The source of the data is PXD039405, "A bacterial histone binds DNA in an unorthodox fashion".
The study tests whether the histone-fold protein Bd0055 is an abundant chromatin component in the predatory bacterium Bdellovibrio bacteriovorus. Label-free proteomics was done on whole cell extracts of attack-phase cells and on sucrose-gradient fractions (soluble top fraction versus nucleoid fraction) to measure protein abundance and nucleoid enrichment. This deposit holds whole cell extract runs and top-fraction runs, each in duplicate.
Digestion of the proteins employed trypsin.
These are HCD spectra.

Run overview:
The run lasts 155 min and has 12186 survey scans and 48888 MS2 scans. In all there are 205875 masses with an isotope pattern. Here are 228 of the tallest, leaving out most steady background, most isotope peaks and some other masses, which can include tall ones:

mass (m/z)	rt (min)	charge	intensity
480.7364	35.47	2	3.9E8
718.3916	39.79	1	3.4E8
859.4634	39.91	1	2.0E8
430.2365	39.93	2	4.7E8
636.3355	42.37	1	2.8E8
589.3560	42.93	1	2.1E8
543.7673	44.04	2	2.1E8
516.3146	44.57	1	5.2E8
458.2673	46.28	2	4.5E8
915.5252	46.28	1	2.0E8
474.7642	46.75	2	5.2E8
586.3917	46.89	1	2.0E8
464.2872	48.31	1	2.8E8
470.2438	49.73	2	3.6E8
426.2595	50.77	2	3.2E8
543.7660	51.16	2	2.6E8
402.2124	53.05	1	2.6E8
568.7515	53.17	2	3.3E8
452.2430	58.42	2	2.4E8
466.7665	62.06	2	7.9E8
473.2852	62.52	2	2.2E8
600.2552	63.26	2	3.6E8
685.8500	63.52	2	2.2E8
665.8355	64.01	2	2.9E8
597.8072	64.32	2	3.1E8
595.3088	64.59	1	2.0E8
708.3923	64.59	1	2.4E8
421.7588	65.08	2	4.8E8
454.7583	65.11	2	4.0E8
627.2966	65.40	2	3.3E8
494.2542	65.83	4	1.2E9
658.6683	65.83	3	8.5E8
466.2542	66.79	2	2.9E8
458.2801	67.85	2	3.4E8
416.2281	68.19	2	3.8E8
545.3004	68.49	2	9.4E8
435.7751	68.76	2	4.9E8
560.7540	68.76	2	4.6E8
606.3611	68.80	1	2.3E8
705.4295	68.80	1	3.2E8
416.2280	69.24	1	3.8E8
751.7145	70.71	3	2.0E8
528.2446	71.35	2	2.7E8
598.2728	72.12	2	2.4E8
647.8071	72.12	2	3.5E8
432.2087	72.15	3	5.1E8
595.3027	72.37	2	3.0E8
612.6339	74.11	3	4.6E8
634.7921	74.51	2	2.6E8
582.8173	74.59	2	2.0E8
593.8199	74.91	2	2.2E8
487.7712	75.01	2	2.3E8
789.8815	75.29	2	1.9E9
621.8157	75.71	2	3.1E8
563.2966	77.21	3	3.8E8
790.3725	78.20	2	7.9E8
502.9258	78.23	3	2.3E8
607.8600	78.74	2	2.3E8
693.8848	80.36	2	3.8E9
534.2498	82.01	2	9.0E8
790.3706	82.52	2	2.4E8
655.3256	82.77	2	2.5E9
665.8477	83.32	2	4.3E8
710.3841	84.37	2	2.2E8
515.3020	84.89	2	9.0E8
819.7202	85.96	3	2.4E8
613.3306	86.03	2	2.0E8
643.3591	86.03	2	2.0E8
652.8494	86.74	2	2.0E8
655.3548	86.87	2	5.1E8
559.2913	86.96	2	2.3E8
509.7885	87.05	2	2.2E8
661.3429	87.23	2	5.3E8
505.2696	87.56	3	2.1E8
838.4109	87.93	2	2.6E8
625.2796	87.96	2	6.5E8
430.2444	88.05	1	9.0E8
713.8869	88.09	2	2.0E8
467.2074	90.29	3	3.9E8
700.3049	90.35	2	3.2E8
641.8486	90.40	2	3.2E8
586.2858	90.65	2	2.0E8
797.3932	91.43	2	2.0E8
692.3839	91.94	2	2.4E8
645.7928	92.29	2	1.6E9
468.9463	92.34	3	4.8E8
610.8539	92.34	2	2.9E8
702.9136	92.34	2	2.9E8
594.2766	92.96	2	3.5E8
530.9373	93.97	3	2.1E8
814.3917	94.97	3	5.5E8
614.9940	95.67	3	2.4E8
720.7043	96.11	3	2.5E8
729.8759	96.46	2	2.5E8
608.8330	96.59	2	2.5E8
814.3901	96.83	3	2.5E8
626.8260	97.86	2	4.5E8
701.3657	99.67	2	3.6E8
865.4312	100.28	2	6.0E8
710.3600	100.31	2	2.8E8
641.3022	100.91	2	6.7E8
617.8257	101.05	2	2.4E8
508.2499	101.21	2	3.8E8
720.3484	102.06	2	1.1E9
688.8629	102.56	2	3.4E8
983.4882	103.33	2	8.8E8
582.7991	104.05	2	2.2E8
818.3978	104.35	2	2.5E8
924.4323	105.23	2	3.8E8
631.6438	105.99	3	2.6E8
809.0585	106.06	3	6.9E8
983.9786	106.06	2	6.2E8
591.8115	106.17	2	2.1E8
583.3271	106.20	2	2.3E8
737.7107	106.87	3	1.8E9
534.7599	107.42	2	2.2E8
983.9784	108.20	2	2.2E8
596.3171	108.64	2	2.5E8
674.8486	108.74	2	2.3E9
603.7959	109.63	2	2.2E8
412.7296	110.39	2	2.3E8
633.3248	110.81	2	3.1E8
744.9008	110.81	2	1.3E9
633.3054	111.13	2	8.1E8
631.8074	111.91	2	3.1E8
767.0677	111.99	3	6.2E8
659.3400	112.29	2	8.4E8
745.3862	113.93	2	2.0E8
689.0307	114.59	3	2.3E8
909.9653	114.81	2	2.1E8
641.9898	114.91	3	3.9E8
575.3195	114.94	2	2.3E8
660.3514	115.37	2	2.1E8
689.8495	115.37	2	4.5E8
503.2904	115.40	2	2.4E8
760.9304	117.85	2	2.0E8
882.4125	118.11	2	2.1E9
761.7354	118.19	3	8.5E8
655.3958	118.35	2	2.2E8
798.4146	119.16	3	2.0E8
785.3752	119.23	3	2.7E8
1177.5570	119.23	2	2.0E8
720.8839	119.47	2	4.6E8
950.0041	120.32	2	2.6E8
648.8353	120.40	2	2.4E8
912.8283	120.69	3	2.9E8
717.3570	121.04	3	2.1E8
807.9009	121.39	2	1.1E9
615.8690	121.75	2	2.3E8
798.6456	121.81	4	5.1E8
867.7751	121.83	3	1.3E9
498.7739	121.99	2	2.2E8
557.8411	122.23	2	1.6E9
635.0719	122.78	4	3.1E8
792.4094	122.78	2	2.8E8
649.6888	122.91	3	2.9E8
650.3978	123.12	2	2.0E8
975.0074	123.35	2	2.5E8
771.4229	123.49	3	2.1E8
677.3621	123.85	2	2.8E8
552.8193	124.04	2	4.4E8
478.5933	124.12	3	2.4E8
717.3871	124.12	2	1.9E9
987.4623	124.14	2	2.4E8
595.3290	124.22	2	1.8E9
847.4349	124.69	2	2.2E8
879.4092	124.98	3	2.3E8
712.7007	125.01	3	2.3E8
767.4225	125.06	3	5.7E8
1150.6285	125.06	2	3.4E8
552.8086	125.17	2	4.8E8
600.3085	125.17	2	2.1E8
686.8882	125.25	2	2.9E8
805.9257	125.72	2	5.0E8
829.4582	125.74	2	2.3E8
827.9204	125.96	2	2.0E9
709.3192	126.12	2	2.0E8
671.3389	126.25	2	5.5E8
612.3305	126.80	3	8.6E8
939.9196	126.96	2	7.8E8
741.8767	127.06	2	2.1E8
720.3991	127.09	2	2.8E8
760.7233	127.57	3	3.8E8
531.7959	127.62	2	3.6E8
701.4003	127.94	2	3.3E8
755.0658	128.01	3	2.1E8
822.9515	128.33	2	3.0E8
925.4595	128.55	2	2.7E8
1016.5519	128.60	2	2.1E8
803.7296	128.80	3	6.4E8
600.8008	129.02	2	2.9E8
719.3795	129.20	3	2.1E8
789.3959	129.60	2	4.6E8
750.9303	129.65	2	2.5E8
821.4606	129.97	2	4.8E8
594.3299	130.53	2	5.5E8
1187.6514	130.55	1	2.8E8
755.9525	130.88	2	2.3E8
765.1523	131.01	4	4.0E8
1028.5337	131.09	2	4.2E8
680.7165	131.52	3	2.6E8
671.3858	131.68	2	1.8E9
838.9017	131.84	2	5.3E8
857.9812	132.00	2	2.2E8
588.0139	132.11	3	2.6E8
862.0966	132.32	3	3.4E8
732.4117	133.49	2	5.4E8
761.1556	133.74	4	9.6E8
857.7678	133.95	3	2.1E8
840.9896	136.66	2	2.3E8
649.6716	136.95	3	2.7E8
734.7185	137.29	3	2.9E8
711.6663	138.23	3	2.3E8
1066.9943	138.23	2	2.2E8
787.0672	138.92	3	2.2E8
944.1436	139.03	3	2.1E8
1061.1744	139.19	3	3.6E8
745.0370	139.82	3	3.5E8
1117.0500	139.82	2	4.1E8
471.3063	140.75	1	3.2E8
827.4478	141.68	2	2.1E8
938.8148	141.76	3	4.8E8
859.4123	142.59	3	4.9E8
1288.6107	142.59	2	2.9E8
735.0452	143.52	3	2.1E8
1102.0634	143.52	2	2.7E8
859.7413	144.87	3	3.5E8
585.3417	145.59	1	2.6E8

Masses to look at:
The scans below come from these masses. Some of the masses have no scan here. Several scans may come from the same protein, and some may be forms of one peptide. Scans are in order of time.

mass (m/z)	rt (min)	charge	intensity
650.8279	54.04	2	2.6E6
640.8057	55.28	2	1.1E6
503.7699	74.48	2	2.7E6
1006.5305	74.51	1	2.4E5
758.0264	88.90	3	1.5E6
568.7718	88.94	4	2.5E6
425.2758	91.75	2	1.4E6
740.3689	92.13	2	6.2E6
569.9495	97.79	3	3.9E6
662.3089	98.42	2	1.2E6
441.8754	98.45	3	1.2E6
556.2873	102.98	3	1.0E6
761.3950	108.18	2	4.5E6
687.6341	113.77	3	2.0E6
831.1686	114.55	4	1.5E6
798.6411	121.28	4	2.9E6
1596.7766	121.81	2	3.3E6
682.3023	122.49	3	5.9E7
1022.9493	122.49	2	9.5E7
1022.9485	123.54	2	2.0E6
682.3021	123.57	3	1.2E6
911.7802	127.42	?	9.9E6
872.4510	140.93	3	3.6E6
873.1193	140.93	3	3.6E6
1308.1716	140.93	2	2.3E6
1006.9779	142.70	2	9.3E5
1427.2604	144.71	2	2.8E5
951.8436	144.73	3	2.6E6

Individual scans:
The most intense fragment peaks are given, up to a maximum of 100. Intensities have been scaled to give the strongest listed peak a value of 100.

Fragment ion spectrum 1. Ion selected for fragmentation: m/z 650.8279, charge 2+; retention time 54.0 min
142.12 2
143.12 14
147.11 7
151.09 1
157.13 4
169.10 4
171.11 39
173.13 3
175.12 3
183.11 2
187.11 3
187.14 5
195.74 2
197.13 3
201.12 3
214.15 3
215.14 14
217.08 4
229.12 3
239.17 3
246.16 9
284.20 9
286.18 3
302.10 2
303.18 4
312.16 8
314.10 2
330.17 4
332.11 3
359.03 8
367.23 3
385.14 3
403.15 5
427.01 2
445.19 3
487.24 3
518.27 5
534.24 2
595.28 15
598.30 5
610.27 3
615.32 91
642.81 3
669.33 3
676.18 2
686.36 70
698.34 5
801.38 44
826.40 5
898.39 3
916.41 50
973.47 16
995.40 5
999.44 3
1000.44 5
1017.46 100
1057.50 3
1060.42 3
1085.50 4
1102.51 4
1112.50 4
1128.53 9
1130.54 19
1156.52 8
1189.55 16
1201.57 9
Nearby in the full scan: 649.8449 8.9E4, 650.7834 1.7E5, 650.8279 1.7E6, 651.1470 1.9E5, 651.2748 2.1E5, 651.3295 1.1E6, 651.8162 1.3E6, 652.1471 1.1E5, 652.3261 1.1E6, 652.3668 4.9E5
Fragment ions:
| m/z | ion |
|---|---|
| 175.12 | y1 |
| 303.18 | y2 |
| 518.27 | y4 |
| 615.32 | y5 |
| 686.36 | y6 |
| 801.38 | y7 |
| 916.41 | y8 |
| 1017.46 | y9 |
| 1130.54 | y10 |
| 1201.57 | y11 |
| 171.11 | b2 |
| 284.20 | b3 |
| 598.30 | y5-NH3 |
| 669.33 | y6-NH3 |
| 898.39 | y8-H2O |
| 999.44 | y9-H2O |
| 367.23 | b4-H2O |
| 143.12 | a2 |
| 169.10 | internal AP |
| 187.14 | internal IT-CO |
| 197.13 | internal IT-H2O |
| 215.14 | internal IT |
| 217.08 | internal TD |
| 286.18 | internal AIT |
| 302.10 | internal DDA |
| 312.16 | internal ITD-H2O |
| 314.10 | internal TDD-H2O |
| 330.17 | internal ITD |
| 332.11 | internal TDD |
| 403.15 | internal TDDA |
| 445.19 | internal ITDD |
Peptide call: VAITDDAPSQQR, probability 99%
Source protein: Glutathionylspermidine synthase pre-ATP-grasp-like domain-containing protein (Bd3526, Q6MHL5)

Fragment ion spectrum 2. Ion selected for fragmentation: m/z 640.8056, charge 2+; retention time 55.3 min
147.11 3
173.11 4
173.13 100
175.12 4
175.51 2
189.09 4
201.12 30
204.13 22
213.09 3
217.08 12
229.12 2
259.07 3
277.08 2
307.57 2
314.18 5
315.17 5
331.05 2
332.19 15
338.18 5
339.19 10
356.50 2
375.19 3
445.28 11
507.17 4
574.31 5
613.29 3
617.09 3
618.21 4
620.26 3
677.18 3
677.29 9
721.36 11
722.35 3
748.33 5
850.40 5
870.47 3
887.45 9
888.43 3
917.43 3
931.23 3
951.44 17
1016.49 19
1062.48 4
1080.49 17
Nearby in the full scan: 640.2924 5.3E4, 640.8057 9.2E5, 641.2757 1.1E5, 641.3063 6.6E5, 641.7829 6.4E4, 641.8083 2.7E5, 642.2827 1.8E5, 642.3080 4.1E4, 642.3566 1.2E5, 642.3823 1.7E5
Fragment ions:
| m/z | ion |
|---|---|
| 147.11 | y1 |
| 204.13 | y2 |
| 332.19 | y3 |
| 445.28 | y4 |
| 574.31 | y5 |
| 721.36 | y6 |
| 850.40 | y7 |
| 951.44 | y8 |
| 1080.49 | y9 |
| 201.12 | b2 |
| 314.18 | y3-H2O |
| 315.17 | y3-NH3 |
| 887.45 | y8-CH4SO |
| 1016.49 | y9-CH4SO |
| 1062.48 | y9-H2O |
| 173.13 | a2 |
| 259.07 | internal EM[Oxidation]-H2O |
| 277.08 | internal EM[Oxidation] |
| 507.17 | internal ETEM[Oxidation] |
Peptide call: SIETEM[Oxidation]ELQGK, probability 99%
Source protein: Glutathionylspermidine synthase pre-ATP-grasp-like domain-containing protein (Bd3526, Q6MHL5)

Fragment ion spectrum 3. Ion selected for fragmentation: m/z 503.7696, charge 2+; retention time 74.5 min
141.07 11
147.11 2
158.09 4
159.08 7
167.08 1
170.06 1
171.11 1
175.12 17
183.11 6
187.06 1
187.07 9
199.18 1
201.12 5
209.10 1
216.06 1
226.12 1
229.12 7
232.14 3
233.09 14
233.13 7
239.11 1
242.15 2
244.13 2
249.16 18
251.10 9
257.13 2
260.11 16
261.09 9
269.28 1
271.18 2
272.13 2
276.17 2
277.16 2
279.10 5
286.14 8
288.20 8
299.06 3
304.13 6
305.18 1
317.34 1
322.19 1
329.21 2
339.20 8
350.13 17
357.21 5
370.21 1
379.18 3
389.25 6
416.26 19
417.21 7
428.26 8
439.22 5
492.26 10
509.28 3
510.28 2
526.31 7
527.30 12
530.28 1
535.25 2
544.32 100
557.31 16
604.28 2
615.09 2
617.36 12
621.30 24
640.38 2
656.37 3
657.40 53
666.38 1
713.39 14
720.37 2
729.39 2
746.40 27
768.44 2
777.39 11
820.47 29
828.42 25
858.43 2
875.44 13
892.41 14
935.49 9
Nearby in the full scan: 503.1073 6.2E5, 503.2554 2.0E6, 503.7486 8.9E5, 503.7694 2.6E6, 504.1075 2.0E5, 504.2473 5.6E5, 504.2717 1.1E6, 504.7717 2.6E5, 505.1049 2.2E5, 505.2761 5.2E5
Fragment ions:
| m/z | ion |
|---|---|
| 175.12 | y1 |
| 288.20 | y2 |
| 416.26 | y3 |
| 544.32 | y4 |
| 657.40 | y5 |
| 329.21 | y5++ |
| 820.47 | y6 |
| 935.49 | y7 |
| 187.07 | b2 |
| 350.13 | b3 |
| 158.09 | y1-NH3 |
| 271.18 | y2-NH3 |
| 526.31 | y4-H2O |
| 527.30 | y4-NH3 |
| 159.08 | a2 |
| 242.15 | internal IQ |
| 249.16 | internal YI-CO |
| 251.10 | internal DY-CO |
| 257.13 | internal QQ |
| 277.16 | internal YI |
| 279.10 | internal DY |
| 370.21 | internal IQQ |
Peptide call: ADYIQQLR, probability 99%
Source protein: Glutathionylspermidine synthase pre-ATP-grasp-like domain-containing protein (Bd3526, Q6MHL5)

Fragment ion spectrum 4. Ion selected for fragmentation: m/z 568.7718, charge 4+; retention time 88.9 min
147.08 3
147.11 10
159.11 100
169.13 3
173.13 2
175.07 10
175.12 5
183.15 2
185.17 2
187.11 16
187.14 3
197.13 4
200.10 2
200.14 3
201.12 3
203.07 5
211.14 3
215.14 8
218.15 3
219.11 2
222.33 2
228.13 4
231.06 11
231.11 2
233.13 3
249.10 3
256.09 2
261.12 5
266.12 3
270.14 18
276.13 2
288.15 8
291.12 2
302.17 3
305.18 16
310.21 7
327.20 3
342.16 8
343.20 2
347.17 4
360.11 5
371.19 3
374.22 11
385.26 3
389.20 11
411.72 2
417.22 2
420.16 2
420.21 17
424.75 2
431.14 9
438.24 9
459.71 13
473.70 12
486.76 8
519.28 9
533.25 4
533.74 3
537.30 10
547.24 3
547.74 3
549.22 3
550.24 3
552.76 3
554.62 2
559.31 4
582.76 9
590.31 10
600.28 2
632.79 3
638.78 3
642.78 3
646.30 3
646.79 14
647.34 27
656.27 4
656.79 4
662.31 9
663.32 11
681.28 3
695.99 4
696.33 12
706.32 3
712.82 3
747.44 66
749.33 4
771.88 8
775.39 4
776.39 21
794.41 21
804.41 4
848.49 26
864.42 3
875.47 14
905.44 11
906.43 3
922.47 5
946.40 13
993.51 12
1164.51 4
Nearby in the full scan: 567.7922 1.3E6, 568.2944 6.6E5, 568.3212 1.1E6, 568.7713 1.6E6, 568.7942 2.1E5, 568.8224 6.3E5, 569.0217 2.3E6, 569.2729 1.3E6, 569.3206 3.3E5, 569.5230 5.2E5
Fragment ions:
| m/z | ion |
|---|---|
| 147.11 | y1 |
| 218.15 | y2 |
| 305.18 | y3 |
| 420.21 | y4 |
| 519.28 | y5 |
| 590.31 | y6 |
| 647.34 | y7 |
| 794.41 | y8 |
| 922.47 | y9 |
| 993.51 | y10 |
| 771.88 | y14++ |
| 695.99 | y19+++ |
| 187.11 | b2 |
| 200.14 | y2-H2O |
| 201.12 | y2-NH3 |
| 288.15 | y3-NH3 |
| 776.39 | y8-H2O |
| 905.44 | y9-NH3 |
| 159.11 | a2 |
| 228.13 | internal GAV |
| 276.13 | internal FGA |
| 347.17 | internal FAQ |
| 360.11 | internal DDE |
| 431.14 | internal DDEA |
Peptide call: SVDDEALHQHFAQFGAVDSAK, probability 99%
Source protein: RNA-binding protein (rbp, Q6MQW4)

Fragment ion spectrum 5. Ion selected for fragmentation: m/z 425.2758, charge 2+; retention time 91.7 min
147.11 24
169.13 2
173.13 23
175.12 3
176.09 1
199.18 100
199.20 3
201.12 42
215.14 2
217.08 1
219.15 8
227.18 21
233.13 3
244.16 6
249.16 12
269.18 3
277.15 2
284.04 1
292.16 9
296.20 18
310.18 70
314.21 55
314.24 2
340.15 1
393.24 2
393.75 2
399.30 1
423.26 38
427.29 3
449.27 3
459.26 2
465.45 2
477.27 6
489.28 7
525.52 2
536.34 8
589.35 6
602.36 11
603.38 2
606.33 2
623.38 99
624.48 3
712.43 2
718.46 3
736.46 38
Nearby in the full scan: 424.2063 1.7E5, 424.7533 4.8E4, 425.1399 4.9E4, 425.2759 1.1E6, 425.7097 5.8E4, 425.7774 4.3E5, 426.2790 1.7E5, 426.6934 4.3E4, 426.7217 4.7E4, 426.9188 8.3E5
Fragment ions:
| m/z | ion |
|---|---|
| 147.11 | y1 |
| 310.18 | y2 |
| 423.26 | y3 |
| 536.34 | y4 |
| 623.38 | y5 |
| 736.46 | y6 |
| 227.18 | b2 |
| 314.21 | b3 |
| 427.29 | b4 |
| 292.16 | y2-H2O |
| 296.20 | b3-H2O |
| 199.18 | a2 |
| 173.13 | internal IS-CO |
| 201.12 | internal IS |
| 249.16 | internal LY-CO |
| 277.15 | internal LY |
| 477.27 | internal SILY |
Peptide call: IISILYK, probability 99%
Source protein: Glutathionylspermidine synthase pre-ATP-grasp-like domain-containing protein (Bd3526, Q6MHL5)

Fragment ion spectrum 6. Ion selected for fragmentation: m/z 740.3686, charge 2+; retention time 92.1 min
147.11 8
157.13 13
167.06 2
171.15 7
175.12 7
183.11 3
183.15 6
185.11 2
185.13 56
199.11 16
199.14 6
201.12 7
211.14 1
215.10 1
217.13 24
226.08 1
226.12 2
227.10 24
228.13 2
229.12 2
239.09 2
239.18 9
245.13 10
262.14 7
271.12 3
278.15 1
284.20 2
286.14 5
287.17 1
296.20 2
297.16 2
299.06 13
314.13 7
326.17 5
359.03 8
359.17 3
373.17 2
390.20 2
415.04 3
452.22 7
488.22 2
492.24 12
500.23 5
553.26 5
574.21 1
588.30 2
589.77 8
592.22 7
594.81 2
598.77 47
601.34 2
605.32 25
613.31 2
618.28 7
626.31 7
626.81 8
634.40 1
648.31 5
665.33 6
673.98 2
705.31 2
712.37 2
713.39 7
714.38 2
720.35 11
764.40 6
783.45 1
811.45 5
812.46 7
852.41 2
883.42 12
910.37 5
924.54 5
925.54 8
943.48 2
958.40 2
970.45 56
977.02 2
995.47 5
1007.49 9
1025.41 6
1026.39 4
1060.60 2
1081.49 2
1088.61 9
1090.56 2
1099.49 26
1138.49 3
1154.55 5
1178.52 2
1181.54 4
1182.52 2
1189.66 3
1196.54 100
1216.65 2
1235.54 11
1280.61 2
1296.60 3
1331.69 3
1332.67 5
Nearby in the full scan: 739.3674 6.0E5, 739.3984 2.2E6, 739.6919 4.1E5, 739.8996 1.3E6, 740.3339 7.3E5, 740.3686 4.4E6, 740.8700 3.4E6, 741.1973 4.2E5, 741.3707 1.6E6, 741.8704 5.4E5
Fragment ions:
| m/z | ion |
|---|---|
| 175.12 | y1 |
| 492.24 | y4 |
| 605.32 | y5 |
| 720.35 | y6 |
| 883.42 | y7 |
| 970.45 | y8 |
| 1099.49 | y9 |
| 1196.54 | y10 |
| 598.77 | y10++ |
| 648.31 | y11++ |
| 185.13 | b2 |
| 284.20 | b3 |
| 588.30 | y5-NH3 |
| 1178.52 | y10-H2O |
| 589.77 | y10-H2O++ |
| 157.13 | a2 |
| 183.11 | internal IS-H2O |
| 199.11 | internal PE-CO |
| 201.12 | internal IS |
| 227.10 | internal PE |
| 229.12 | internal DI |
| 314.13 | internal PES |
| 326.17 | internal VPE |
| 592.22 | internal PESYD |
| 705.31 | internal PESYDI |
Peptide call: IAVPESYDISTER, probability 99%
Source protein: Glutathionylspermidine synthase pre-ATP-grasp-like domain-containing protein (Bd3526, Q6MHL5)

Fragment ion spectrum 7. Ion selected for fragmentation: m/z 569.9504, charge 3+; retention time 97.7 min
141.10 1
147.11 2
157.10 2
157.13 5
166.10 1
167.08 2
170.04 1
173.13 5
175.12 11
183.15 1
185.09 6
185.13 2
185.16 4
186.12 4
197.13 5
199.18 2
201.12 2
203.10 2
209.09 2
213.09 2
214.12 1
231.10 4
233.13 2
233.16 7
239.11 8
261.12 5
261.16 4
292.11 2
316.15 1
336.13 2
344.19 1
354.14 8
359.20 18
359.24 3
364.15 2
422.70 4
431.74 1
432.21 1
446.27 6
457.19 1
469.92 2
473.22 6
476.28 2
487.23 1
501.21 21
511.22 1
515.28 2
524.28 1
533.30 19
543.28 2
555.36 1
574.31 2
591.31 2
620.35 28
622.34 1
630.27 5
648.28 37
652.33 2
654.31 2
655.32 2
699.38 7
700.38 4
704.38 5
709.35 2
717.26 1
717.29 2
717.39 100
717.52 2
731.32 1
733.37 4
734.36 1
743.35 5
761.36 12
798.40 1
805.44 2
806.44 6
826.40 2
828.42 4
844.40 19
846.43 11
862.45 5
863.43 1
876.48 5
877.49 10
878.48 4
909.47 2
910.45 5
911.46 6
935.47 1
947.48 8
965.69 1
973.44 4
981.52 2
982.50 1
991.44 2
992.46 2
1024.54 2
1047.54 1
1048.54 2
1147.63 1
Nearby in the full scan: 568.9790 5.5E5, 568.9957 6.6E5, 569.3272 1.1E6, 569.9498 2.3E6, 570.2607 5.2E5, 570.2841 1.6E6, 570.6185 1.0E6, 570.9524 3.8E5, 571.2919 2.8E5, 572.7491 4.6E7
Fragment ions:
| m/z | ion |
|---|---|
| 175.12 | y1 |
| 359.24 | y3 |
| 446.27 | y4 |
| 533.30 | y5 |
| 717.39 | y7 |
| 359.20 | y7++ |
| 846.43 | y8 |
| 947.48 | y9 |
| 239.11 | b2 |
| 354.14 | b3 |
| 501.21 | b4 |
| 648.28 | b5 |
| 761.36 | b6 |
| 991.44 | b8 |
| 699.38 | y7-H2O |
| 828.42 | y8-H2O |
| 336.13 | b3-H2O |
| 630.27 | b5-H2O |
| 743.35 | b6-H2O |
| 844.40 | b7-H2O |
| 422.70 | b7-H2O++ |
| 973.44 | b8-H2O |
| 487.23 | b8-H2O++ |
| 733.37 | a6 |
| 157.10 | internal PS-CO |
| 157.13 | internal AL-CO |
| 167.08 | internal PS-H2O |
| 185.09 | internal PS |
| 185.13 | internal AL |
| 203.10 | internal TE-CO |
| 213.09 | internal TE-H2O |
| 231.10 | internal TE |
| 364.15 | internal TDF |
| 511.22 | internal TDFF |
Peptide call: HTDFFLTEPSSSALR, probability 99%
Source protein: Glutathionylspermidine synthase pre-ATP-grasp-like domain-containing protein (Bd3526, Q6MHL5)
Likely co-fragmented peptide: LFATLDTTVR (2+), giving b2 261.16, y4 476.28, y5 591.31, y7 805.44, y8 876.48

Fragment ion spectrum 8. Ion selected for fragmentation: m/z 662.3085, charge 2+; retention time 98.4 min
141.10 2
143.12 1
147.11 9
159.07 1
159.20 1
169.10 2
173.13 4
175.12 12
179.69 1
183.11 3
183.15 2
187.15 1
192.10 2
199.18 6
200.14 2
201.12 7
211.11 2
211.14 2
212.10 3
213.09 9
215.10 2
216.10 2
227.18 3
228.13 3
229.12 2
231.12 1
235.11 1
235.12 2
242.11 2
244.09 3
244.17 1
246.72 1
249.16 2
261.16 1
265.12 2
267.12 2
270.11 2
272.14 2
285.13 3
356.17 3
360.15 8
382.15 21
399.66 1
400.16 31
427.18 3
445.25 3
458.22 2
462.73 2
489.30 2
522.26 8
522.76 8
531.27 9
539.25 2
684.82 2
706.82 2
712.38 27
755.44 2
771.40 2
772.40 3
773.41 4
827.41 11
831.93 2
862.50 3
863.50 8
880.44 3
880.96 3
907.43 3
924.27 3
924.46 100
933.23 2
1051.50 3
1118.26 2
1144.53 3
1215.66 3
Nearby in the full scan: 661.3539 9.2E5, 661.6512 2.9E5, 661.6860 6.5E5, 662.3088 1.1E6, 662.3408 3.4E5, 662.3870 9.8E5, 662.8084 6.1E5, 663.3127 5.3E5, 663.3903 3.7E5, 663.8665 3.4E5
Fragment ions:
| m/z | ion |
|---|---|
| 175.12 | y1 |
| 712.38 | y5 |
| 827.41 | y6 |
| 924.46 | y7 |
| 462.73 | y7++ |
| 531.27 | y8++ |
| 400.16 | b3 |
| 272.14 | y2-NH3 |
| 907.43 | y7-NH3 |
| 522.26 | y8-H2O++ |
| 382.15 | b3-H2O |
| 235.11 | a2 |
| 213.09 | internal PD |
| 235.12 | internal HP |
| 261.16 | internal FI |
| 285.13 | internal FH |
| 360.15 | internal PDF |
| 539.25 | internal DFIY |
| 522.76 | y8-H2O++ M+1 |
Peptide call: DFHPDFIYNR, probability 99%
Source protein: Glutathionylspermidine synthase pre-ATP-grasp-like domain-containing protein (Bd3526, Q6MHL5)

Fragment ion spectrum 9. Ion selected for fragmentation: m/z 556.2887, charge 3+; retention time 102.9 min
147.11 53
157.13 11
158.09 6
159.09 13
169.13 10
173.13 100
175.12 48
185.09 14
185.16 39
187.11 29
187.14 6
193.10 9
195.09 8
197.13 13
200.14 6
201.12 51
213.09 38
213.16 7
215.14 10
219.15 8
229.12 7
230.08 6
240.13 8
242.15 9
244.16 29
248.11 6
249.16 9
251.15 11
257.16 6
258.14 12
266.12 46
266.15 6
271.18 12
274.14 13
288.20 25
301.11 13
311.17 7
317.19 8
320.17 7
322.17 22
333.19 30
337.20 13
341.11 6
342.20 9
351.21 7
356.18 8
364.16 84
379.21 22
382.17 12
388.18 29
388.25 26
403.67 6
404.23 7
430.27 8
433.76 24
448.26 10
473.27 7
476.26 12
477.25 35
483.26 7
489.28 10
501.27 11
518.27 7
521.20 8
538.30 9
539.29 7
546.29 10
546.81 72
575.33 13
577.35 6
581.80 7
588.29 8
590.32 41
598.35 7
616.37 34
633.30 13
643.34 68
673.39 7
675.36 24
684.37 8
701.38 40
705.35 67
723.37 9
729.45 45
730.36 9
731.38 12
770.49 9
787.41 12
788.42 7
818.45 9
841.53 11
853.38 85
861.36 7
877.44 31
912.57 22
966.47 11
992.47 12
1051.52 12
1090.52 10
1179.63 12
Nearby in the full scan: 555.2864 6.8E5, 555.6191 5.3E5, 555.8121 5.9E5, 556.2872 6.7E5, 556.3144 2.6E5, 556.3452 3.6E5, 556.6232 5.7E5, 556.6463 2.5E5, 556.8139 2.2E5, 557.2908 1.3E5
Fragment ions:
| m/z | ion |
|---|---|
| 175.12 | y1 |
| 288.20 | y2 |
| 546.29 | y4 |
| 643.34 | y5 |
| 322.17 | y5++ |
| 877.44 | y7 |
| 992.47 | y8 |
| 195.09 | b2 |
| 266.12 | b3 |
| 379.21 | b4 |
| 476.26 | b5 |
| 575.33 | b6 |
| 787.41 | b8 |
| 158.09 | y1-NH3 |
| 271.18 | y2-NH3 |
| 248.11 | b3-H2O |
| 351.21 | a4 |
Peptide call: GHALPVPDFSPEEIR as its M+3 isotope, probability 99%
Source protein: Glutathionylspermidine synthase pre-ATP-grasp-like domain-containing protein (Bd3526, Q6MHL5)

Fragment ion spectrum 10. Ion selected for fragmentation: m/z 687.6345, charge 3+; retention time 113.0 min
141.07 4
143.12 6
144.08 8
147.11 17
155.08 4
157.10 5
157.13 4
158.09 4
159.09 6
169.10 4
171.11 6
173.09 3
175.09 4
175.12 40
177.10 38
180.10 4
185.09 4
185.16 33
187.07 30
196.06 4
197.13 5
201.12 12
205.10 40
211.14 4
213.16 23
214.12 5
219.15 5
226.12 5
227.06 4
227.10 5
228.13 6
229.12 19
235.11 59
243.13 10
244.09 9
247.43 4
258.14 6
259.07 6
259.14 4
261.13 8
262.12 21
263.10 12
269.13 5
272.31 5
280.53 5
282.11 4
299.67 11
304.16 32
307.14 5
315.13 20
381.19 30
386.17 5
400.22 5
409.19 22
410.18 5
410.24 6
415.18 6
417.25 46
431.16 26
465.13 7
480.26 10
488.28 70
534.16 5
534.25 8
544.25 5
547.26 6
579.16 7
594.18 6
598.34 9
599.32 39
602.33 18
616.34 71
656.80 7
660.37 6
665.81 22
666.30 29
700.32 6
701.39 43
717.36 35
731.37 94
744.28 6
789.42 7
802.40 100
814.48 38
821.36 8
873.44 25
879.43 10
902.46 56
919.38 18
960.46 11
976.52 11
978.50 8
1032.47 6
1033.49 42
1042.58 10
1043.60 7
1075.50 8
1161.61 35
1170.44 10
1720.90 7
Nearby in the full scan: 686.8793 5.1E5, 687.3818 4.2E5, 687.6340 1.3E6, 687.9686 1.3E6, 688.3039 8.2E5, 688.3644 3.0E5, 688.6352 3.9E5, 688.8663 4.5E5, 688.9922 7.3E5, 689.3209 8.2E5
Fragment ions:
| m/z | ion |
|---|---|
| 175.12 | y1 |
| 304.16 | y2 |
| 417.25 | y3 |
| 488.28 | y4 |
| 616.34 | y5 |
| 731.37 | y6 |
| 802.40 | y7 |
| 873.44 | y8 |
| 960.46 | y9 |
| 1075.50 | y10 |
| 205.10 | b2 |
| 262.12 | b3 |
| 409.19 | b4 |
| 158.09 | y1-NH3 |
| 400.22 | y3-NH3 |
| 599.32 | y5-NH3 |
| 299.67 | y5-H2O++ |
| 1170.44 | b11-H2O |
| 177.10 | a2 |
| 381.19 | a4 |
| 666.30 | prec-CH4SO+++ |
| 187.07 | internal AD |
| 201.12 | internal VE-CO |
| 229.12 | internal VE |
| 243.13 | internal IE |
| 244.09 | internal DQ |
| 315.13 | internal ADQ |
| 386.17 | internal AADQ |
| 465.13 | internal M[Oxidation]SDD |
Peptide call: GFGFVEM[Oxidation]SDDSAADQAIER, probability 99%
Source protein: RNA-binding protein (rbp, Q6MQW4)

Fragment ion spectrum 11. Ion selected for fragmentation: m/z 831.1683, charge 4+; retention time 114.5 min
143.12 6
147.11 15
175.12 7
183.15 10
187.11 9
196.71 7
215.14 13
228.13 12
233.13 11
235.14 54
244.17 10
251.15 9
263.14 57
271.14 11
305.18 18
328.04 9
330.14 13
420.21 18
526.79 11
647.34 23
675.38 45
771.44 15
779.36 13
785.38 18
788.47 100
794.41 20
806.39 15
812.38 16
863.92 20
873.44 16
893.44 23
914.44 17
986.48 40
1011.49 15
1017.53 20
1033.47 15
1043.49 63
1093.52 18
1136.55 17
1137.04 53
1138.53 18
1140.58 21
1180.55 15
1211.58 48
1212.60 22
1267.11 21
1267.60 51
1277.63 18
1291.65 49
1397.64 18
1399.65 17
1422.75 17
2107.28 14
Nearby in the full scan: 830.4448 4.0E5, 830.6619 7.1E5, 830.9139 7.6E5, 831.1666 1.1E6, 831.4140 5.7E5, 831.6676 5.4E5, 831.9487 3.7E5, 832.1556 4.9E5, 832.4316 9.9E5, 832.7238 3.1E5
Fragment ions:
| m/z | ion |
|---|---|
| 147.11 | y1 |
| 305.18 | y3 |
| 420.21 | y4 |
| 647.34 | y7 |
| 794.41 | y8 |
| 1140.58 | y11 |
| 1277.63 | y12 |
| 863.92 | y16++ |
| 1043.49 | y19++ |
| 1136.55 | y21++ |
| 812.38 | y22+++ |
| 675.38 | b6 |
| 788.47 | b7 |
| 1399.65 | y26-H2O++ |
| 771.44 | b7-NH3 |
| 228.13 | internal GAV |
| 271.14 | internal VGN |
| 1137.04 | y21++ M+1 |
Peptide call: KLYVGNLPYSVDDEALHQHFAQFGAVDSAK as its M+2 isotope, probability 90%
Source protein: RNA-binding protein (rbp, Q6MQW4)

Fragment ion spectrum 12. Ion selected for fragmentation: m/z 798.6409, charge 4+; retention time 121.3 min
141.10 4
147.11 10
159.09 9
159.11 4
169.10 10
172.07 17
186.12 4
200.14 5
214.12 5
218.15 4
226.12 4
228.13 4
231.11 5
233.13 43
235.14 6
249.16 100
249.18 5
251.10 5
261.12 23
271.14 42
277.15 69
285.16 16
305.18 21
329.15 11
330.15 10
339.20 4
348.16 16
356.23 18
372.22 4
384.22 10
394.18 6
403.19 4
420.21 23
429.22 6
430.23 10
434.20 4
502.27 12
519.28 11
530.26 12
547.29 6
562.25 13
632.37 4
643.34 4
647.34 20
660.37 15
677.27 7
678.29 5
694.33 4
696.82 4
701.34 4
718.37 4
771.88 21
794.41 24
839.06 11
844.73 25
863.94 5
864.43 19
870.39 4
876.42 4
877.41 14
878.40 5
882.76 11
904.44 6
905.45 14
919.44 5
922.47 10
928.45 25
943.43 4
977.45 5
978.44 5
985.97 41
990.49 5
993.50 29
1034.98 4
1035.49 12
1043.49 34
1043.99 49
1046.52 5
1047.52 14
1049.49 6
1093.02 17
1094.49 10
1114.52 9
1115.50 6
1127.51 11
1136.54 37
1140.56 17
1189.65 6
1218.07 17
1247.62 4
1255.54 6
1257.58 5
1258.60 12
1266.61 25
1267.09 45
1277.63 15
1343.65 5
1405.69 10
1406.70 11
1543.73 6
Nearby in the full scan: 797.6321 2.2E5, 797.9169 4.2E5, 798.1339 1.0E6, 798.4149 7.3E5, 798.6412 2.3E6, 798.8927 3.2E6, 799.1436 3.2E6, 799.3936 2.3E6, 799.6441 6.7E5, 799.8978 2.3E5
Against scan 4, this peptide measures about 919.48 Da heavier. Recurring here: scan 4's y3, y4, y5, y7, y8, y9, y10 and y14++.
Fragment ions:
| m/z | ion |
|---|---|
| 147.11 | y1 |
| 218.15 | y2 |
| 305.18 | y3 |
| 420.21 | y4 |
| 519.28 | y5 |
| 647.34 | y7 |
| 794.41 | y8 |
| 922.47 | y9 |
| 993.50 | y10 |
| 1140.56 | y11 |
| 1277.63 | y12 |
| 1405.69 | y13 |
| 771.88 | y14++ |
| 863.94 | y16++ |
| 928.45 | y17++ |
| 985.97 | y18++ |
| 1043.49 | y19++ |
| 1093.02 | y20++ |
| 1136.54 | y21++ |
| 1218.07 | y22++ |
| 1266.61 | y23++ |
| 844.73 | y23+++ |
| 277.15 | b2 |
| 547.29 | b5 |
| 660.37 | b6 |
| 200.14 | y2-H2O |
| 904.44 | y9-H2O |
| 905.45 | y9-NH3 |
| 977.45 | y18-NH3++ |
| 1034.98 | y19-NH3++ |
| 1257.58 | y23-H2O++ |
| 530.26 | b5-NH3 |
| 643.34 | b6-NH3 |
| 990.49 | b9-NH3 |
| 249.16 | a2 |
| 172.07 | internal GN |
| 228.13 | internal NL |
| 233.13 | internal PY-CO |
| 251.10 | internal YS |
| 261.12 | internal PY |
| 271.14 | internal VGN |
| 285.16 | internal GNL |
| 330.15 | internal PYS-H2O |
| 348.16 | internal PYS |
| 384.22 | internal VGNL |
| 434.20 | internal YVGN |
| 562.25 | internal PYSVD |
| 1043.99 | y19++ M+1 |
| 1406.70 | y13 M+1 |
Peptide call: LYVGNLPYSVDDEALHQHFAQFGAVDSAK, probability 99%
Source protein: RNA-binding protein (rbp, Q6MQW4)

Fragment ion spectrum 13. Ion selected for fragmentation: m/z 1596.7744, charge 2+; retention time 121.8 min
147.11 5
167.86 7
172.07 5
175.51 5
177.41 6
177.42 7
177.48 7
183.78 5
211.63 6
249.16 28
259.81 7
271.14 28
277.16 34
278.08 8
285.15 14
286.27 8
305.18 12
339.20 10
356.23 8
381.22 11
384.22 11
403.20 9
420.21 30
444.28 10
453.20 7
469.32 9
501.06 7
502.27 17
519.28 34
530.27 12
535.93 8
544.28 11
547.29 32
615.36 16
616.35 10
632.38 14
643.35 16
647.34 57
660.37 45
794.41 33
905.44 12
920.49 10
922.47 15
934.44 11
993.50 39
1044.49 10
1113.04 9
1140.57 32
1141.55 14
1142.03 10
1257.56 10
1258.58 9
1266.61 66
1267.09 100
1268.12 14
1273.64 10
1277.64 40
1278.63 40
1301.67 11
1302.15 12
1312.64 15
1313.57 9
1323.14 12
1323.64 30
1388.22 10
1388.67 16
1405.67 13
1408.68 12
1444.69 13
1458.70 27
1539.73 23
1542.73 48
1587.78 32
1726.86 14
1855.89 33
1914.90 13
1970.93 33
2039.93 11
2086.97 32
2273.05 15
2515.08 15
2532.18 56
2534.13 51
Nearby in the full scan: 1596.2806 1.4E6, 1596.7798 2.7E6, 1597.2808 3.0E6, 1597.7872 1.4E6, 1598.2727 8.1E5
Fragment ions:
| m/z | ion |
|---|---|
| 147.11 | y1 |
| 305.18 | y3 |
| 420.21 | y4 |
| 519.28 | y5 |
| 647.34 | y7 |
| 794.41 | y8 |
| 922.47 | y9 |
| 993.50 | y10 |
| 1140.57 | y11 |
| 1277.64 | y12 |
| 1405.67 | y13 |
| 1542.73 | y14 |
| 1726.86 | y16 |
| 1855.89 | y17 |
| 1970.93 | y18 |
| 2532.18 | y23 |
| 1266.61 | y23++ |
| 1323.14 | y24++ |
| 1408.68 | y26++ |
| 1539.73 | y28++ |
| 277.16 | b2 |
| 547.29 | b5 |
| 660.37 | b6 |
| 920.49 | b8 |
| 1914.90 | b17 |
| 905.44 | y9-NH3 |
| 1388.67 | y13-NH3 |
| 1257.56 | y23-H2O++ |
| 530.27 | b5-NH3 |
| 643.35 | b6-NH3 |
| 249.16 | a2 |
| 632.38 | a6 |
| 1587.78 | prec-NH3++ |
| 172.07 | internal GN |
| 271.14 | internal VGN |
| 285.15 | internal GNL |
| 384.22 | internal VGNL |
| 1323.64 | y24++ M+1 |
Peptide call: LYVGNLPYSVDDEALHQHFAQFGAVDSAK as its M+1 isotope, probability 99%
Source protein: RNA-binding protein (rbp, Q6MQW4)

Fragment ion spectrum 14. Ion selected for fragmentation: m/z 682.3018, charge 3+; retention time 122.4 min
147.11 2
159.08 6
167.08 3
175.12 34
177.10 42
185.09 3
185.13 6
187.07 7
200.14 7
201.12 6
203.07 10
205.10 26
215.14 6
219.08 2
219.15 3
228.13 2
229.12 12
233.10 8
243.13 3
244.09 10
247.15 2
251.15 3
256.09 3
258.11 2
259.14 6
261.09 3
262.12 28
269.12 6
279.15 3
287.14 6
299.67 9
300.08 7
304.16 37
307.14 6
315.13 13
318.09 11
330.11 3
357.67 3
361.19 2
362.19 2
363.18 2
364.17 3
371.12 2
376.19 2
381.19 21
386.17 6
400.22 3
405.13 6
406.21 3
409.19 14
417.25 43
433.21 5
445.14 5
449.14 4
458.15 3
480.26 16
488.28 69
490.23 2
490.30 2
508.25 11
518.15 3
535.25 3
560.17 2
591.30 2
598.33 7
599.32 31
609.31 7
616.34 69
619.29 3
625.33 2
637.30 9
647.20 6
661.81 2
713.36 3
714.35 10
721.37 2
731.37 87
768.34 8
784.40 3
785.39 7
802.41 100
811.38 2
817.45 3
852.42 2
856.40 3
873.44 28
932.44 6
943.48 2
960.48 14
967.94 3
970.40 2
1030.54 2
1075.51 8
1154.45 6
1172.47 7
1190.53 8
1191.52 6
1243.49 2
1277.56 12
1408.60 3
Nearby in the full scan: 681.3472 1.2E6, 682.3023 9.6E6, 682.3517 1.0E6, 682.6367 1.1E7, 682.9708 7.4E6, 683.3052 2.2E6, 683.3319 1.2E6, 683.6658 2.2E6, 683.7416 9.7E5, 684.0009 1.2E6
Compared with scan 10, the neutral mass is about 16.00 Da lighter. Shared peaks include that scan's y3, y4, y5, y6, y7, y8, y9 and y10.
Fragment ions:
| m/z | ion |
|---|---|
| 175.12 | y1 |
| 304.16 | y2 |
| 417.25 | y3 |
| 488.28 | y4 |
| 616.34 | y5 |
| 731.37 | y6 |
| 802.41 | y7 |
| 873.44 | y8 |
| 960.48 | y9 |
| 1075.51 | y10 |
| 1190.53 | y11 |
| 1277.56 | y12 |
| 1408.60 | y13 |
| 205.10 | b2 |
| 262.12 | b3 |
| 409.19 | b4 |
| 508.25 | b5 |
| 637.30 | b6 |
| 768.34 | b7 |
| 970.40 | b9 |
| 1243.49 | b12 |
| 287.14 | y2-NH3 |
| 400.22 | y3-NH3 |
| 598.33 | y5-H2O |
| 599.32 | y5-NH3 |
| 299.67 | y5-H2O++ |
| 713.36 | y6-H2O |
| 714.35 | y6-NH3 |
| 357.67 | y6-NH3++ |
| 784.40 | y7-H2O |
| 785.39 | y7-NH3 |
| 619.29 | b6-H2O |
| 1154.45 | b11-H2O |
| 177.10 | a2 |
| 381.19 | a4 |
| 480.26 | a5 |
| 159.08 | internal SA |
| 185.13 | internal AI |
| 187.07 | internal AD |
| 201.12 | internal VE-CO |
| 203.07 | internal SD |
| 215.14 | internal IE-CO |
| 219.08 | internal MS |
| 219.15 | internal FV-CO |
| 229.12 | internal VE |
| 233.10 | internal EM-CO |
| 243.13 | internal IE |
| 244.09 | internal DQ |
| 247.15 | internal FV |
| 258.11 | internal AAD |
| 261.09 | internal EM |
| 300.08 | internal SDD-H2O |
| 315.13 | internal ADQ |
| 318.09 | internal SDD |
| 376.19 | internal FVE |
| 386.17 | internal AADQ |
| 405.13 | internal SDDS |
| 433.21 | internal GFVE |
Peptide call: GFGFVEMSDDSAADQAIER, probability 99%
Source protein: RNA-binding protein (rbp, Q6MQW4)

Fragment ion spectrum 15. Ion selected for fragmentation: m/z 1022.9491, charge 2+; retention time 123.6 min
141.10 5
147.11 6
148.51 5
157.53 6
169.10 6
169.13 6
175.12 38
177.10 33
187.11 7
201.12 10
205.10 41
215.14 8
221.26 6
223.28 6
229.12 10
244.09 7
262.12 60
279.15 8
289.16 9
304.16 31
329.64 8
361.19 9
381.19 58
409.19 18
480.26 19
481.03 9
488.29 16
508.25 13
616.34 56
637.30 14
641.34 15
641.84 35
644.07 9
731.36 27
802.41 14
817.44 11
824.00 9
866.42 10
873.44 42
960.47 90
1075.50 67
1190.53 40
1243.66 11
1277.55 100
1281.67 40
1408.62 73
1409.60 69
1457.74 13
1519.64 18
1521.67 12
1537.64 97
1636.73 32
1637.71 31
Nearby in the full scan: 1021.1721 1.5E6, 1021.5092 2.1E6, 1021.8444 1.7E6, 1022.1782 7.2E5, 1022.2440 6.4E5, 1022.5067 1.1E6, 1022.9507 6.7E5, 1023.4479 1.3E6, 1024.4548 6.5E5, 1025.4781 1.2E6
The same neutral mass as scan 14, in a different charge state. Shared peaks include that scan's y6, y7, y8, y9, y10, y11, y12 and y13.
Fragment ions:
| m/z | ion |
|---|---|
| 175.12 | y1 |
| 304.16 | y2 |
| 488.29 | y4 |
| 616.34 | y5 |
| 731.36 | y6 |
| 802.41 | y7 |
| 873.44 | y8 |
| 960.47 | y9 |
| 1075.50 | y10 |
| 1190.53 | y11 |
| 1277.55 | y12 |
| 1408.62 | y13 |
| 1537.64 | y14 |
| 1636.73 | y15 |
| 205.10 | b2 |
| 262.12 | b3 |
| 409.19 | b4 |
| 508.25 | b5 |
| 637.30 | b6 |
| 1519.64 | y14-H2O |
| 177.10 | a2 |
| 381.19 | a4 |
| 480.26 | a5 |
| 201.12 | internal VE-CO |
| 229.12 | internal VE |
| 244.09 | internal DQ |
Peptide call: GFGFVEMSDDSAADQAIER, probability 99%
Source protein: RNA-binding protein (rbp, Q6MQW4)

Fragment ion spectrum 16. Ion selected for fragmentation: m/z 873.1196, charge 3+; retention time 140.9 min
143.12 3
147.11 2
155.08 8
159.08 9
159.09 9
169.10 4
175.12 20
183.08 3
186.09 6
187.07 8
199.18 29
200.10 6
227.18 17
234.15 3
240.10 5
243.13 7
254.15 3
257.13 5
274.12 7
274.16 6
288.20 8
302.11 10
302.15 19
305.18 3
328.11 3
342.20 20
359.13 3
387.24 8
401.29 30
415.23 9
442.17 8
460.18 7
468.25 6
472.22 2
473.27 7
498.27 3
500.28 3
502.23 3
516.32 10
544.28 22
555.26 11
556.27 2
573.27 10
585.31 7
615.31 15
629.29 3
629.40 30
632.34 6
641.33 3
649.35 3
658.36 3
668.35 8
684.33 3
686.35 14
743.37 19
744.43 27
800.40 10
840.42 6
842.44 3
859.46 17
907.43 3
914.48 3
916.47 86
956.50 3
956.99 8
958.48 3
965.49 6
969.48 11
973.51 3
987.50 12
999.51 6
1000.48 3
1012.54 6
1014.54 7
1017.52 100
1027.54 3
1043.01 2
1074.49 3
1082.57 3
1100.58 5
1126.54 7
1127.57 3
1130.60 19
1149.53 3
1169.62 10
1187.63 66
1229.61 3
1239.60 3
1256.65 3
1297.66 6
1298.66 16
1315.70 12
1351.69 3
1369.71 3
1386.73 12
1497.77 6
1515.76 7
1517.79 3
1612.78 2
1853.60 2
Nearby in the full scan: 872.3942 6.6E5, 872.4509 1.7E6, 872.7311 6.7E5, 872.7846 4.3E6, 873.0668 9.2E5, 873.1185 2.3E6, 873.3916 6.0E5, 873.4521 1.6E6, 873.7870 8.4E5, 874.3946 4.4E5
Fragment ions:
| m/z | ion |
|---|---|
| 175.12 | y1 |
| 288.20 | y2 |
| 401.29 | y3 |
| 516.32 | y4 |
| 629.40 | y5 |
| 744.43 | y6 |
| 859.46 | y7 |
| 916.47 | y8 |
| 1017.52 | y9 |
| 1130.60 | y10 |
| 1187.63 | y11 |
| 1315.70 | y12 |
| 658.36 | y12++ |
| 1386.73 | y13 |
| 1515.76 | y14 |
| 965.49 | y18++ |
| 227.18 | b2 |
| 342.20 | b3 |
| 585.31 | b5 |
| 686.35 | b6 |
| 840.42 | b8 |
| 987.50 | b9 |
| 1100.58 | b10 |
| 1229.61 | b11 |
| 842.44 | y7-NH3 |
| 999.51 | y9-H2O |
| 1000.48 | y9-NH3 |
| 1169.62 | y11-H2O |
| 1297.66 | y12-H2O |
| 1298.66 | y12-NH3 |
| 649.35 | y12-H2O++ |
| 1369.71 | y13-NH3 |
| 1497.77 | y14-H2O |
| 956.50 | y18-H2O++ |
| 956.99 | y18-NH3++ |
| 668.35 | b6-H2O |
| 969.48 | b9-H2O |
| 1082.57 | b10-H2O |
| 199.18 | a2 |
| 155.08 | internal PG |
| 159.08 | internal GT |
| 186.09 | internal QG |
| 200.10 | internal AQ |
| 243.13 | internal LE |
| 257.13 | internal AQG |
| 274.12 | internal DW-CO |
| 302.11 | internal DW |
| 302.15 | internal PGF |
| 359.13 | internal DWG |
| 415.23 | internal PGFL |
| 460.18 | internal DWGT |
| 472.22 | internal IDWG |
| 544.28 | internal PGFLE |
| 615.31 | internal PGFLEA |
| 159.09 | Imm-W |
Peptide call: LIDWGTPGFLEAQGLTGDDLDLIR as its M+2 isotope, probability 99%
Source protein: Glutathionylspermidine synthase pre-ATP-grasp-like domain-containing protein (Bd3526, Q6MHL5)

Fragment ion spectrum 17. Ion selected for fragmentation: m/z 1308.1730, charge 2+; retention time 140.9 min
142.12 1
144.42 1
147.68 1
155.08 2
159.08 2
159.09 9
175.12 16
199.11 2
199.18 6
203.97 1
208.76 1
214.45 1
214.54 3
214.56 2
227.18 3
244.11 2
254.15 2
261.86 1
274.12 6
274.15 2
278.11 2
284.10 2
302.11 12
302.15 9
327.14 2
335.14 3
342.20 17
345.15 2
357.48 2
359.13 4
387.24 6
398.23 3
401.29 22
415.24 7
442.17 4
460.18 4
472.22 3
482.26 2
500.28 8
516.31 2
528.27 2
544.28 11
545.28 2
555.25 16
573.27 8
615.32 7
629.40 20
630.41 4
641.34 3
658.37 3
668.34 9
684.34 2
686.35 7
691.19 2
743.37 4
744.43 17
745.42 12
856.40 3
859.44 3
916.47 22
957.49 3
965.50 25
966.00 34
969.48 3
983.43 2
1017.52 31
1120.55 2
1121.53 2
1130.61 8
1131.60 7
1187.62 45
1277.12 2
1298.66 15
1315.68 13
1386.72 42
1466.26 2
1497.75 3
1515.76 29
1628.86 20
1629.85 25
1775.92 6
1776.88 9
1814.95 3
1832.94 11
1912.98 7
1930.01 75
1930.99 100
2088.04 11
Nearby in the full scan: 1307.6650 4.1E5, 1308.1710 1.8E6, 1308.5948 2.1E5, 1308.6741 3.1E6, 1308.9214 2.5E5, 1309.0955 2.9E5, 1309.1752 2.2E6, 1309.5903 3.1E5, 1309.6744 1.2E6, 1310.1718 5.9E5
Fragment ions:
| m/z | ion |
|---|---|
| 175.12 | y1 |
| 401.29 | y3 |
| 516.31 | y4 |
| 629.40 | y5 |
| 744.43 | y6 |
| 859.44 | y7 |
| 916.47 | y8 |
| 1017.52 | y9 |
| 1130.61 | y10 |
| 1187.62 | y11 |
| 1315.68 | y12 |
| 1386.72 | y13 |
| 1515.76 | y14 |
| 1628.86 | y15 |
| 1775.92 | y16 |
| 1832.94 | y17 |
| 1930.01 | y18 |
| 965.50 | y18++ |
| 2088.04 | y20 |
| 227.18 | b2 |
| 342.20 | b3 |
| 686.35 | b6 |
| 1298.66 | y12-NH3 |
| 1497.75 | y14-H2O |
| 1814.95 | y17-H2O |
| 1912.98 | y18-NH3 |
| 668.34 | b6-H2O |
| 969.48 | b9-H2O |
| 199.18 | a2 |
| 155.08 | internal PG |
| 159.08 | internal GT |
| 199.11 | internal TP |
| 274.12 | internal DW-CO |
| 302.11 | internal DW |
| 302.15 | internal PGF |
| 327.14 | internal WGT-H2O |
| 345.15 | internal WGT |
| 359.13 | internal DWG |
| 415.24 | internal PGFL |
| 460.18 | internal DWGT |
| 615.32 | internal PGFLEA |
| 159.09 | Imm-W |
| 966.00 | y18++ M+1 |
| 1930.99 | y18 M+1 |
Peptide call: LIDWGTPGFLEAQGLTGDDLDLIR, probability 99%
Source protein: Glutathionylspermidine synthase pre-ATP-grasp-like domain-containing protein (Bd3526, Q6MHL5)

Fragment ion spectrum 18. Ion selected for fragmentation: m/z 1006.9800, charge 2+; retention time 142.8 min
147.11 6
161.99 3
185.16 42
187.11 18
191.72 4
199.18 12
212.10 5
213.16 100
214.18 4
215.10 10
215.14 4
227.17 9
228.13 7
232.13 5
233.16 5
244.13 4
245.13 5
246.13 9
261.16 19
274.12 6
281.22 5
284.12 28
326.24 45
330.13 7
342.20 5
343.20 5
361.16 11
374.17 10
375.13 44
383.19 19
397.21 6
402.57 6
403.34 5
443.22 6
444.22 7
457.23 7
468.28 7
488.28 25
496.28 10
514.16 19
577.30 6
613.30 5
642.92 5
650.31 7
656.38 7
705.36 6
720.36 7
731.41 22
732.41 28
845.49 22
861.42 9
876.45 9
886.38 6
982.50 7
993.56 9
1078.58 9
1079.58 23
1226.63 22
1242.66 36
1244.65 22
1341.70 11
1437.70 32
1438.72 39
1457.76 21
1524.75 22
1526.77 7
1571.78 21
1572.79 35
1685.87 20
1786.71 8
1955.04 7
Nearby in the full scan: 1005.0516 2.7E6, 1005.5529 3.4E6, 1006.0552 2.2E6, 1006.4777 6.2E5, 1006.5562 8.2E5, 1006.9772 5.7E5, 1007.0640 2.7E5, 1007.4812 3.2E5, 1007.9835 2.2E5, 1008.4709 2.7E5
Fragment ions:
| m/z | ion |
|---|---|
| 147.11 | y1 |
| 577.30 | y5 |
| 982.50 | y8 |
| 1226.63 | y10 |
| 1437.70 | y12 |
| 1524.75 | y13 |
| 215.10 | b2 |
| 375.13 | b3 |
| 244.13 | y2-H2O |
| 187.11 | a2 |
Peptide call: DVC[Carbamidomethyl]LSPNPFEYLMLADK as its M+1 isotope, probability 99%
Source protein: Glutathionylspermidine synthase pre-ATP-grasp-like domain-containing protein (Bd3526, Q6MHL5)

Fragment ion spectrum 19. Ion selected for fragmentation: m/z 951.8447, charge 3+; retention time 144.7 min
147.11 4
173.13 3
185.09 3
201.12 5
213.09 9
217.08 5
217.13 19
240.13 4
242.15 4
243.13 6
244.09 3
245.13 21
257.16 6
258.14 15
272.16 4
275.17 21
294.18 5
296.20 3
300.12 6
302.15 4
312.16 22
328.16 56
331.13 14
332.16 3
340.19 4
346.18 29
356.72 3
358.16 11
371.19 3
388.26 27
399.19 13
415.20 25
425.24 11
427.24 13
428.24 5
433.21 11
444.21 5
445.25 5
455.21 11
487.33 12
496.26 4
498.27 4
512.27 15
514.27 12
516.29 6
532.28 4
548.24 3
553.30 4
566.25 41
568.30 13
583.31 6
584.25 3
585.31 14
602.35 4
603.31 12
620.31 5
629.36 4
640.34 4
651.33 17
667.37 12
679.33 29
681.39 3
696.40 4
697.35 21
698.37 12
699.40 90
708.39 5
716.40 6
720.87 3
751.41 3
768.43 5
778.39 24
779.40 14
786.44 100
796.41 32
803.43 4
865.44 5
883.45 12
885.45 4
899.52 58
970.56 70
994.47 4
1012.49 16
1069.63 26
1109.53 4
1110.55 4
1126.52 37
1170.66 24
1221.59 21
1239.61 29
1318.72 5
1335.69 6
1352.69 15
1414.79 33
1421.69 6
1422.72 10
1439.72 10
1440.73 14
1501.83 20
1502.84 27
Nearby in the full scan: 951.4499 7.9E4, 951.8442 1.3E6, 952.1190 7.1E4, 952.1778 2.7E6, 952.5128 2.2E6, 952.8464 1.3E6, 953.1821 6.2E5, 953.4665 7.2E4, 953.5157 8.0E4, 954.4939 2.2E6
Fragment ions:
| m/z | ion |
|---|---|
| 147.11 | y1 |
| 275.17 | y2 |
| 388.26 | y3 |
| 487.33 | y4 |
| 602.35 | y5 |
| 699.40 | y6 |
| 786.44 | y7 |
| 899.52 | y8 |
| 970.56 | y9 |
| 1069.63 | y10 |
| 1170.66 | y11 |
| 1414.79 | y13 |
| 1501.83 | y14 |
| 751.41 | y14++ |
| 340.19 | b3 |
| 584.25 | b5 |
| 697.35 | b6 |
| 796.41 | b7 |
| 883.45 | b8 |
| 1012.49 | b9 |
| 1126.52 | b10 |
| 1239.61 | b11 |
| 1352.69 | b12 |
| 1439.72 | b13 |
| 257.16 | y2-H2O |
| 258.14 | y2-NH3 |
| 681.39 | y6-H2O |
| 768.43 | y7-H2O |
| 566.25 | b5-H2O |
| 679.33 | b6-H2O |
| 778.39 | b7-H2O |
| 865.44 | b8-H2O |
| 994.47 | b9-H2O |
| 1221.59 | b11-H2O |
| 1335.69 | b12-NH3 |
| 1422.72 | b13-NH3 |
| 173.13 | internal IS-CO |
| 185.09 | internal SP |
| 201.12 | internal IS |
| 213.09 | internal PD |
| 217.08 | internal SE |
| 217.13 | internal PF-CO |
| 242.15 | internal IQ |
| 243.13 | internal LE |
| 245.13 | internal PF |
| 272.16 | internal TVA |
| 300.12 | internal SPD |
| 312.16 | internal PDV |
| 328.16 | internal PFT-H2O |
| 331.13 | internal SEN |
| 332.16 | internal SPF |
| 346.18 | internal PFT |
| 358.16 | internal LED |
| 399.19 | internal SPDV |
| 425.24 | internal PDVI |
| 433.21 | internal SPFT |
| 444.21 | internal SENL |
| 445.25 | internal ISPF |
| 455.21 | internal PLED |
| 553.30 | internal PDVIQ |
| 568.30 | internal PLEDI |
| 667.37 | internal PLEDIV |
| 1440.73 | b13 M+1 |
| 1502.84 | y14 M+1 |
Peptide call: EPLEDIVSENLISPFTVALSPDVIQK, probability 98%
Source protein: Glutathionylspermidine synthase pre-ATP-grasp-like domain-containing protein (Bd3526, Q6MHL5)

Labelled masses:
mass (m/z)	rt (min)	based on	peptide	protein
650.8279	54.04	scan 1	VAITDDAPSQQR	Glutathionylspermidine synthase pre-ATP-grasp-like domain-containing protein (Q6MHL5)
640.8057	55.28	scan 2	SIETEM[Oxidation]ELQGK	Glutathionylspermidine synthase pre-ATP-grasp-like domain-containing protein (Q6MHL5)
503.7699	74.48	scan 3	ADYIQQLR	Glutathionylspermidine synthase pre-ATP-grasp-like domain-containing protein (Q6MHL5)
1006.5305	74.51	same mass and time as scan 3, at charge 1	ADYIQQLR	Glutathionylspermidine synthase pre-ATP-grasp-like domain-containing protein (Q6MHL5)
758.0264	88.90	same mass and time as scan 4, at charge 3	SVDDEALHQHFAQFGAVDSAK	rbp
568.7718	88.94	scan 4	SVDDEALHQHFAQFGAVDSAK	rbp
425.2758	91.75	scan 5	IISILYK	Glutathionylspermidine synthase pre-ATP-grasp-like domain-containing protein (Q6MHL5)
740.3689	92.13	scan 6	IAVPESYDISTER	Glutathionylspermidine synthase pre-ATP-grasp-like domain-containing protein (Q6MHL5)
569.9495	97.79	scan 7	HTDFFLTEPSSSALR	Glutathionylspermidine synthase pre-ATP-grasp-like domain-containing protein (Q6MHL5)
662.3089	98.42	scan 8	DFHPDFIYNR	Glutathionylspermidine synthase pre-ATP-grasp-like domain-containing protein (Q6MHL5)
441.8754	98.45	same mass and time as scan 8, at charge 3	DFHPDFIYNR	Glutathionylspermidine synthase pre-ATP-grasp-like domain-containing protein (Q6MHL5)
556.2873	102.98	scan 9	GHALPVPDFSPEEIR as its M+3 isotope	Glutathionylspermidine synthase pre-ATP-grasp-like domain-containing protein (Q6MHL5)
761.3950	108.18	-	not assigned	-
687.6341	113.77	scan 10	GFGFVEM[Oxidation]SDDSAADQAIER	rbp
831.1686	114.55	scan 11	KLYVGNLPYSVDDEALHQHFAQFGAVDSAK as its M+2 isotope	rbp
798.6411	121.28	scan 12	LYVGNLPYSVDDEALHQHFAQFGAVDSAK	rbp
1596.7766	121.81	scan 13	LYVGNLPYSVDDEALHQHFAQFGAVDSAK as its M+1 isotope	rbp
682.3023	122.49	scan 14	GFGFVEMSDDSAADQAIER	rbp
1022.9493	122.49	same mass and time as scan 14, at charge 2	GFGFVEMSDDSAADQAIER	rbp
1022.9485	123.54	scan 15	GFGFVEMSDDSAADQAIER	rbp
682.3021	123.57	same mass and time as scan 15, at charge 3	GFGFVEMSDDSAADQAIER	rbp
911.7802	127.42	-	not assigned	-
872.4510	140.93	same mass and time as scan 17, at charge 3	LIDWGTPGFLEAQGLTGDDLDLIR	Glutathionylspermidine synthase pre-ATP-grasp-like domain-containing protein (Q6MHL5)
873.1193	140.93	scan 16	LIDWGTPGFLEAQGLTGDDLDLIR as its M+2 isotope	Glutathionylspermidine synthase pre-ATP-grasp-like domain-containing protein (Q6MHL5)
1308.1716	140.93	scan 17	LIDWGTPGFLEAQGLTGDDLDLIR	Glutathionylspermidine synthase pre-ATP-grasp-like domain-containing protein (Q6MHL5)
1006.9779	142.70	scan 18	DVC[Carbamidomethyl]LSPNPFEYLMLADK as its M+1 isotope	Glutathionylspermidine synthase pre-ATP-grasp-like domain-containing protein (Q6MHL5)
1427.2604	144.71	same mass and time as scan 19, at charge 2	EPLEDIVSENLISPFTVALSPDVIQK	Glutathionylspermidine synthase pre-ATP-grasp-like domain-containing protein (Q6MHL5)
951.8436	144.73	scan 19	EPLEDIVSENLISPFTVALSPDVIQK	Glutathionylspermidine synthase pre-ATP-grasp-like domain-containing protein (Q6MHL5)

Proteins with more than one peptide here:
- Scans 1, 2, 3, 5, 6, 7, 8, 9, 16, 17, 18 and 19: 11 peptides of Glutathionylspermidine synthase pre-ATP-grasp-like domain-containing protein (Bd3526, Q6MHL5). These scans cover residues 5-12, 21-46, 50-56, 121-135, 137-147, 155-166, 196-220, 227-243 and 246-282 of its 387 residues.
- Scans 4, 10, 11, 12, 13, 14 and 15: 4 peptides of RNA-binding protein (rbp, Q6MQW4). These scans cover residues 4-33 and 45-63 of its 120 residues.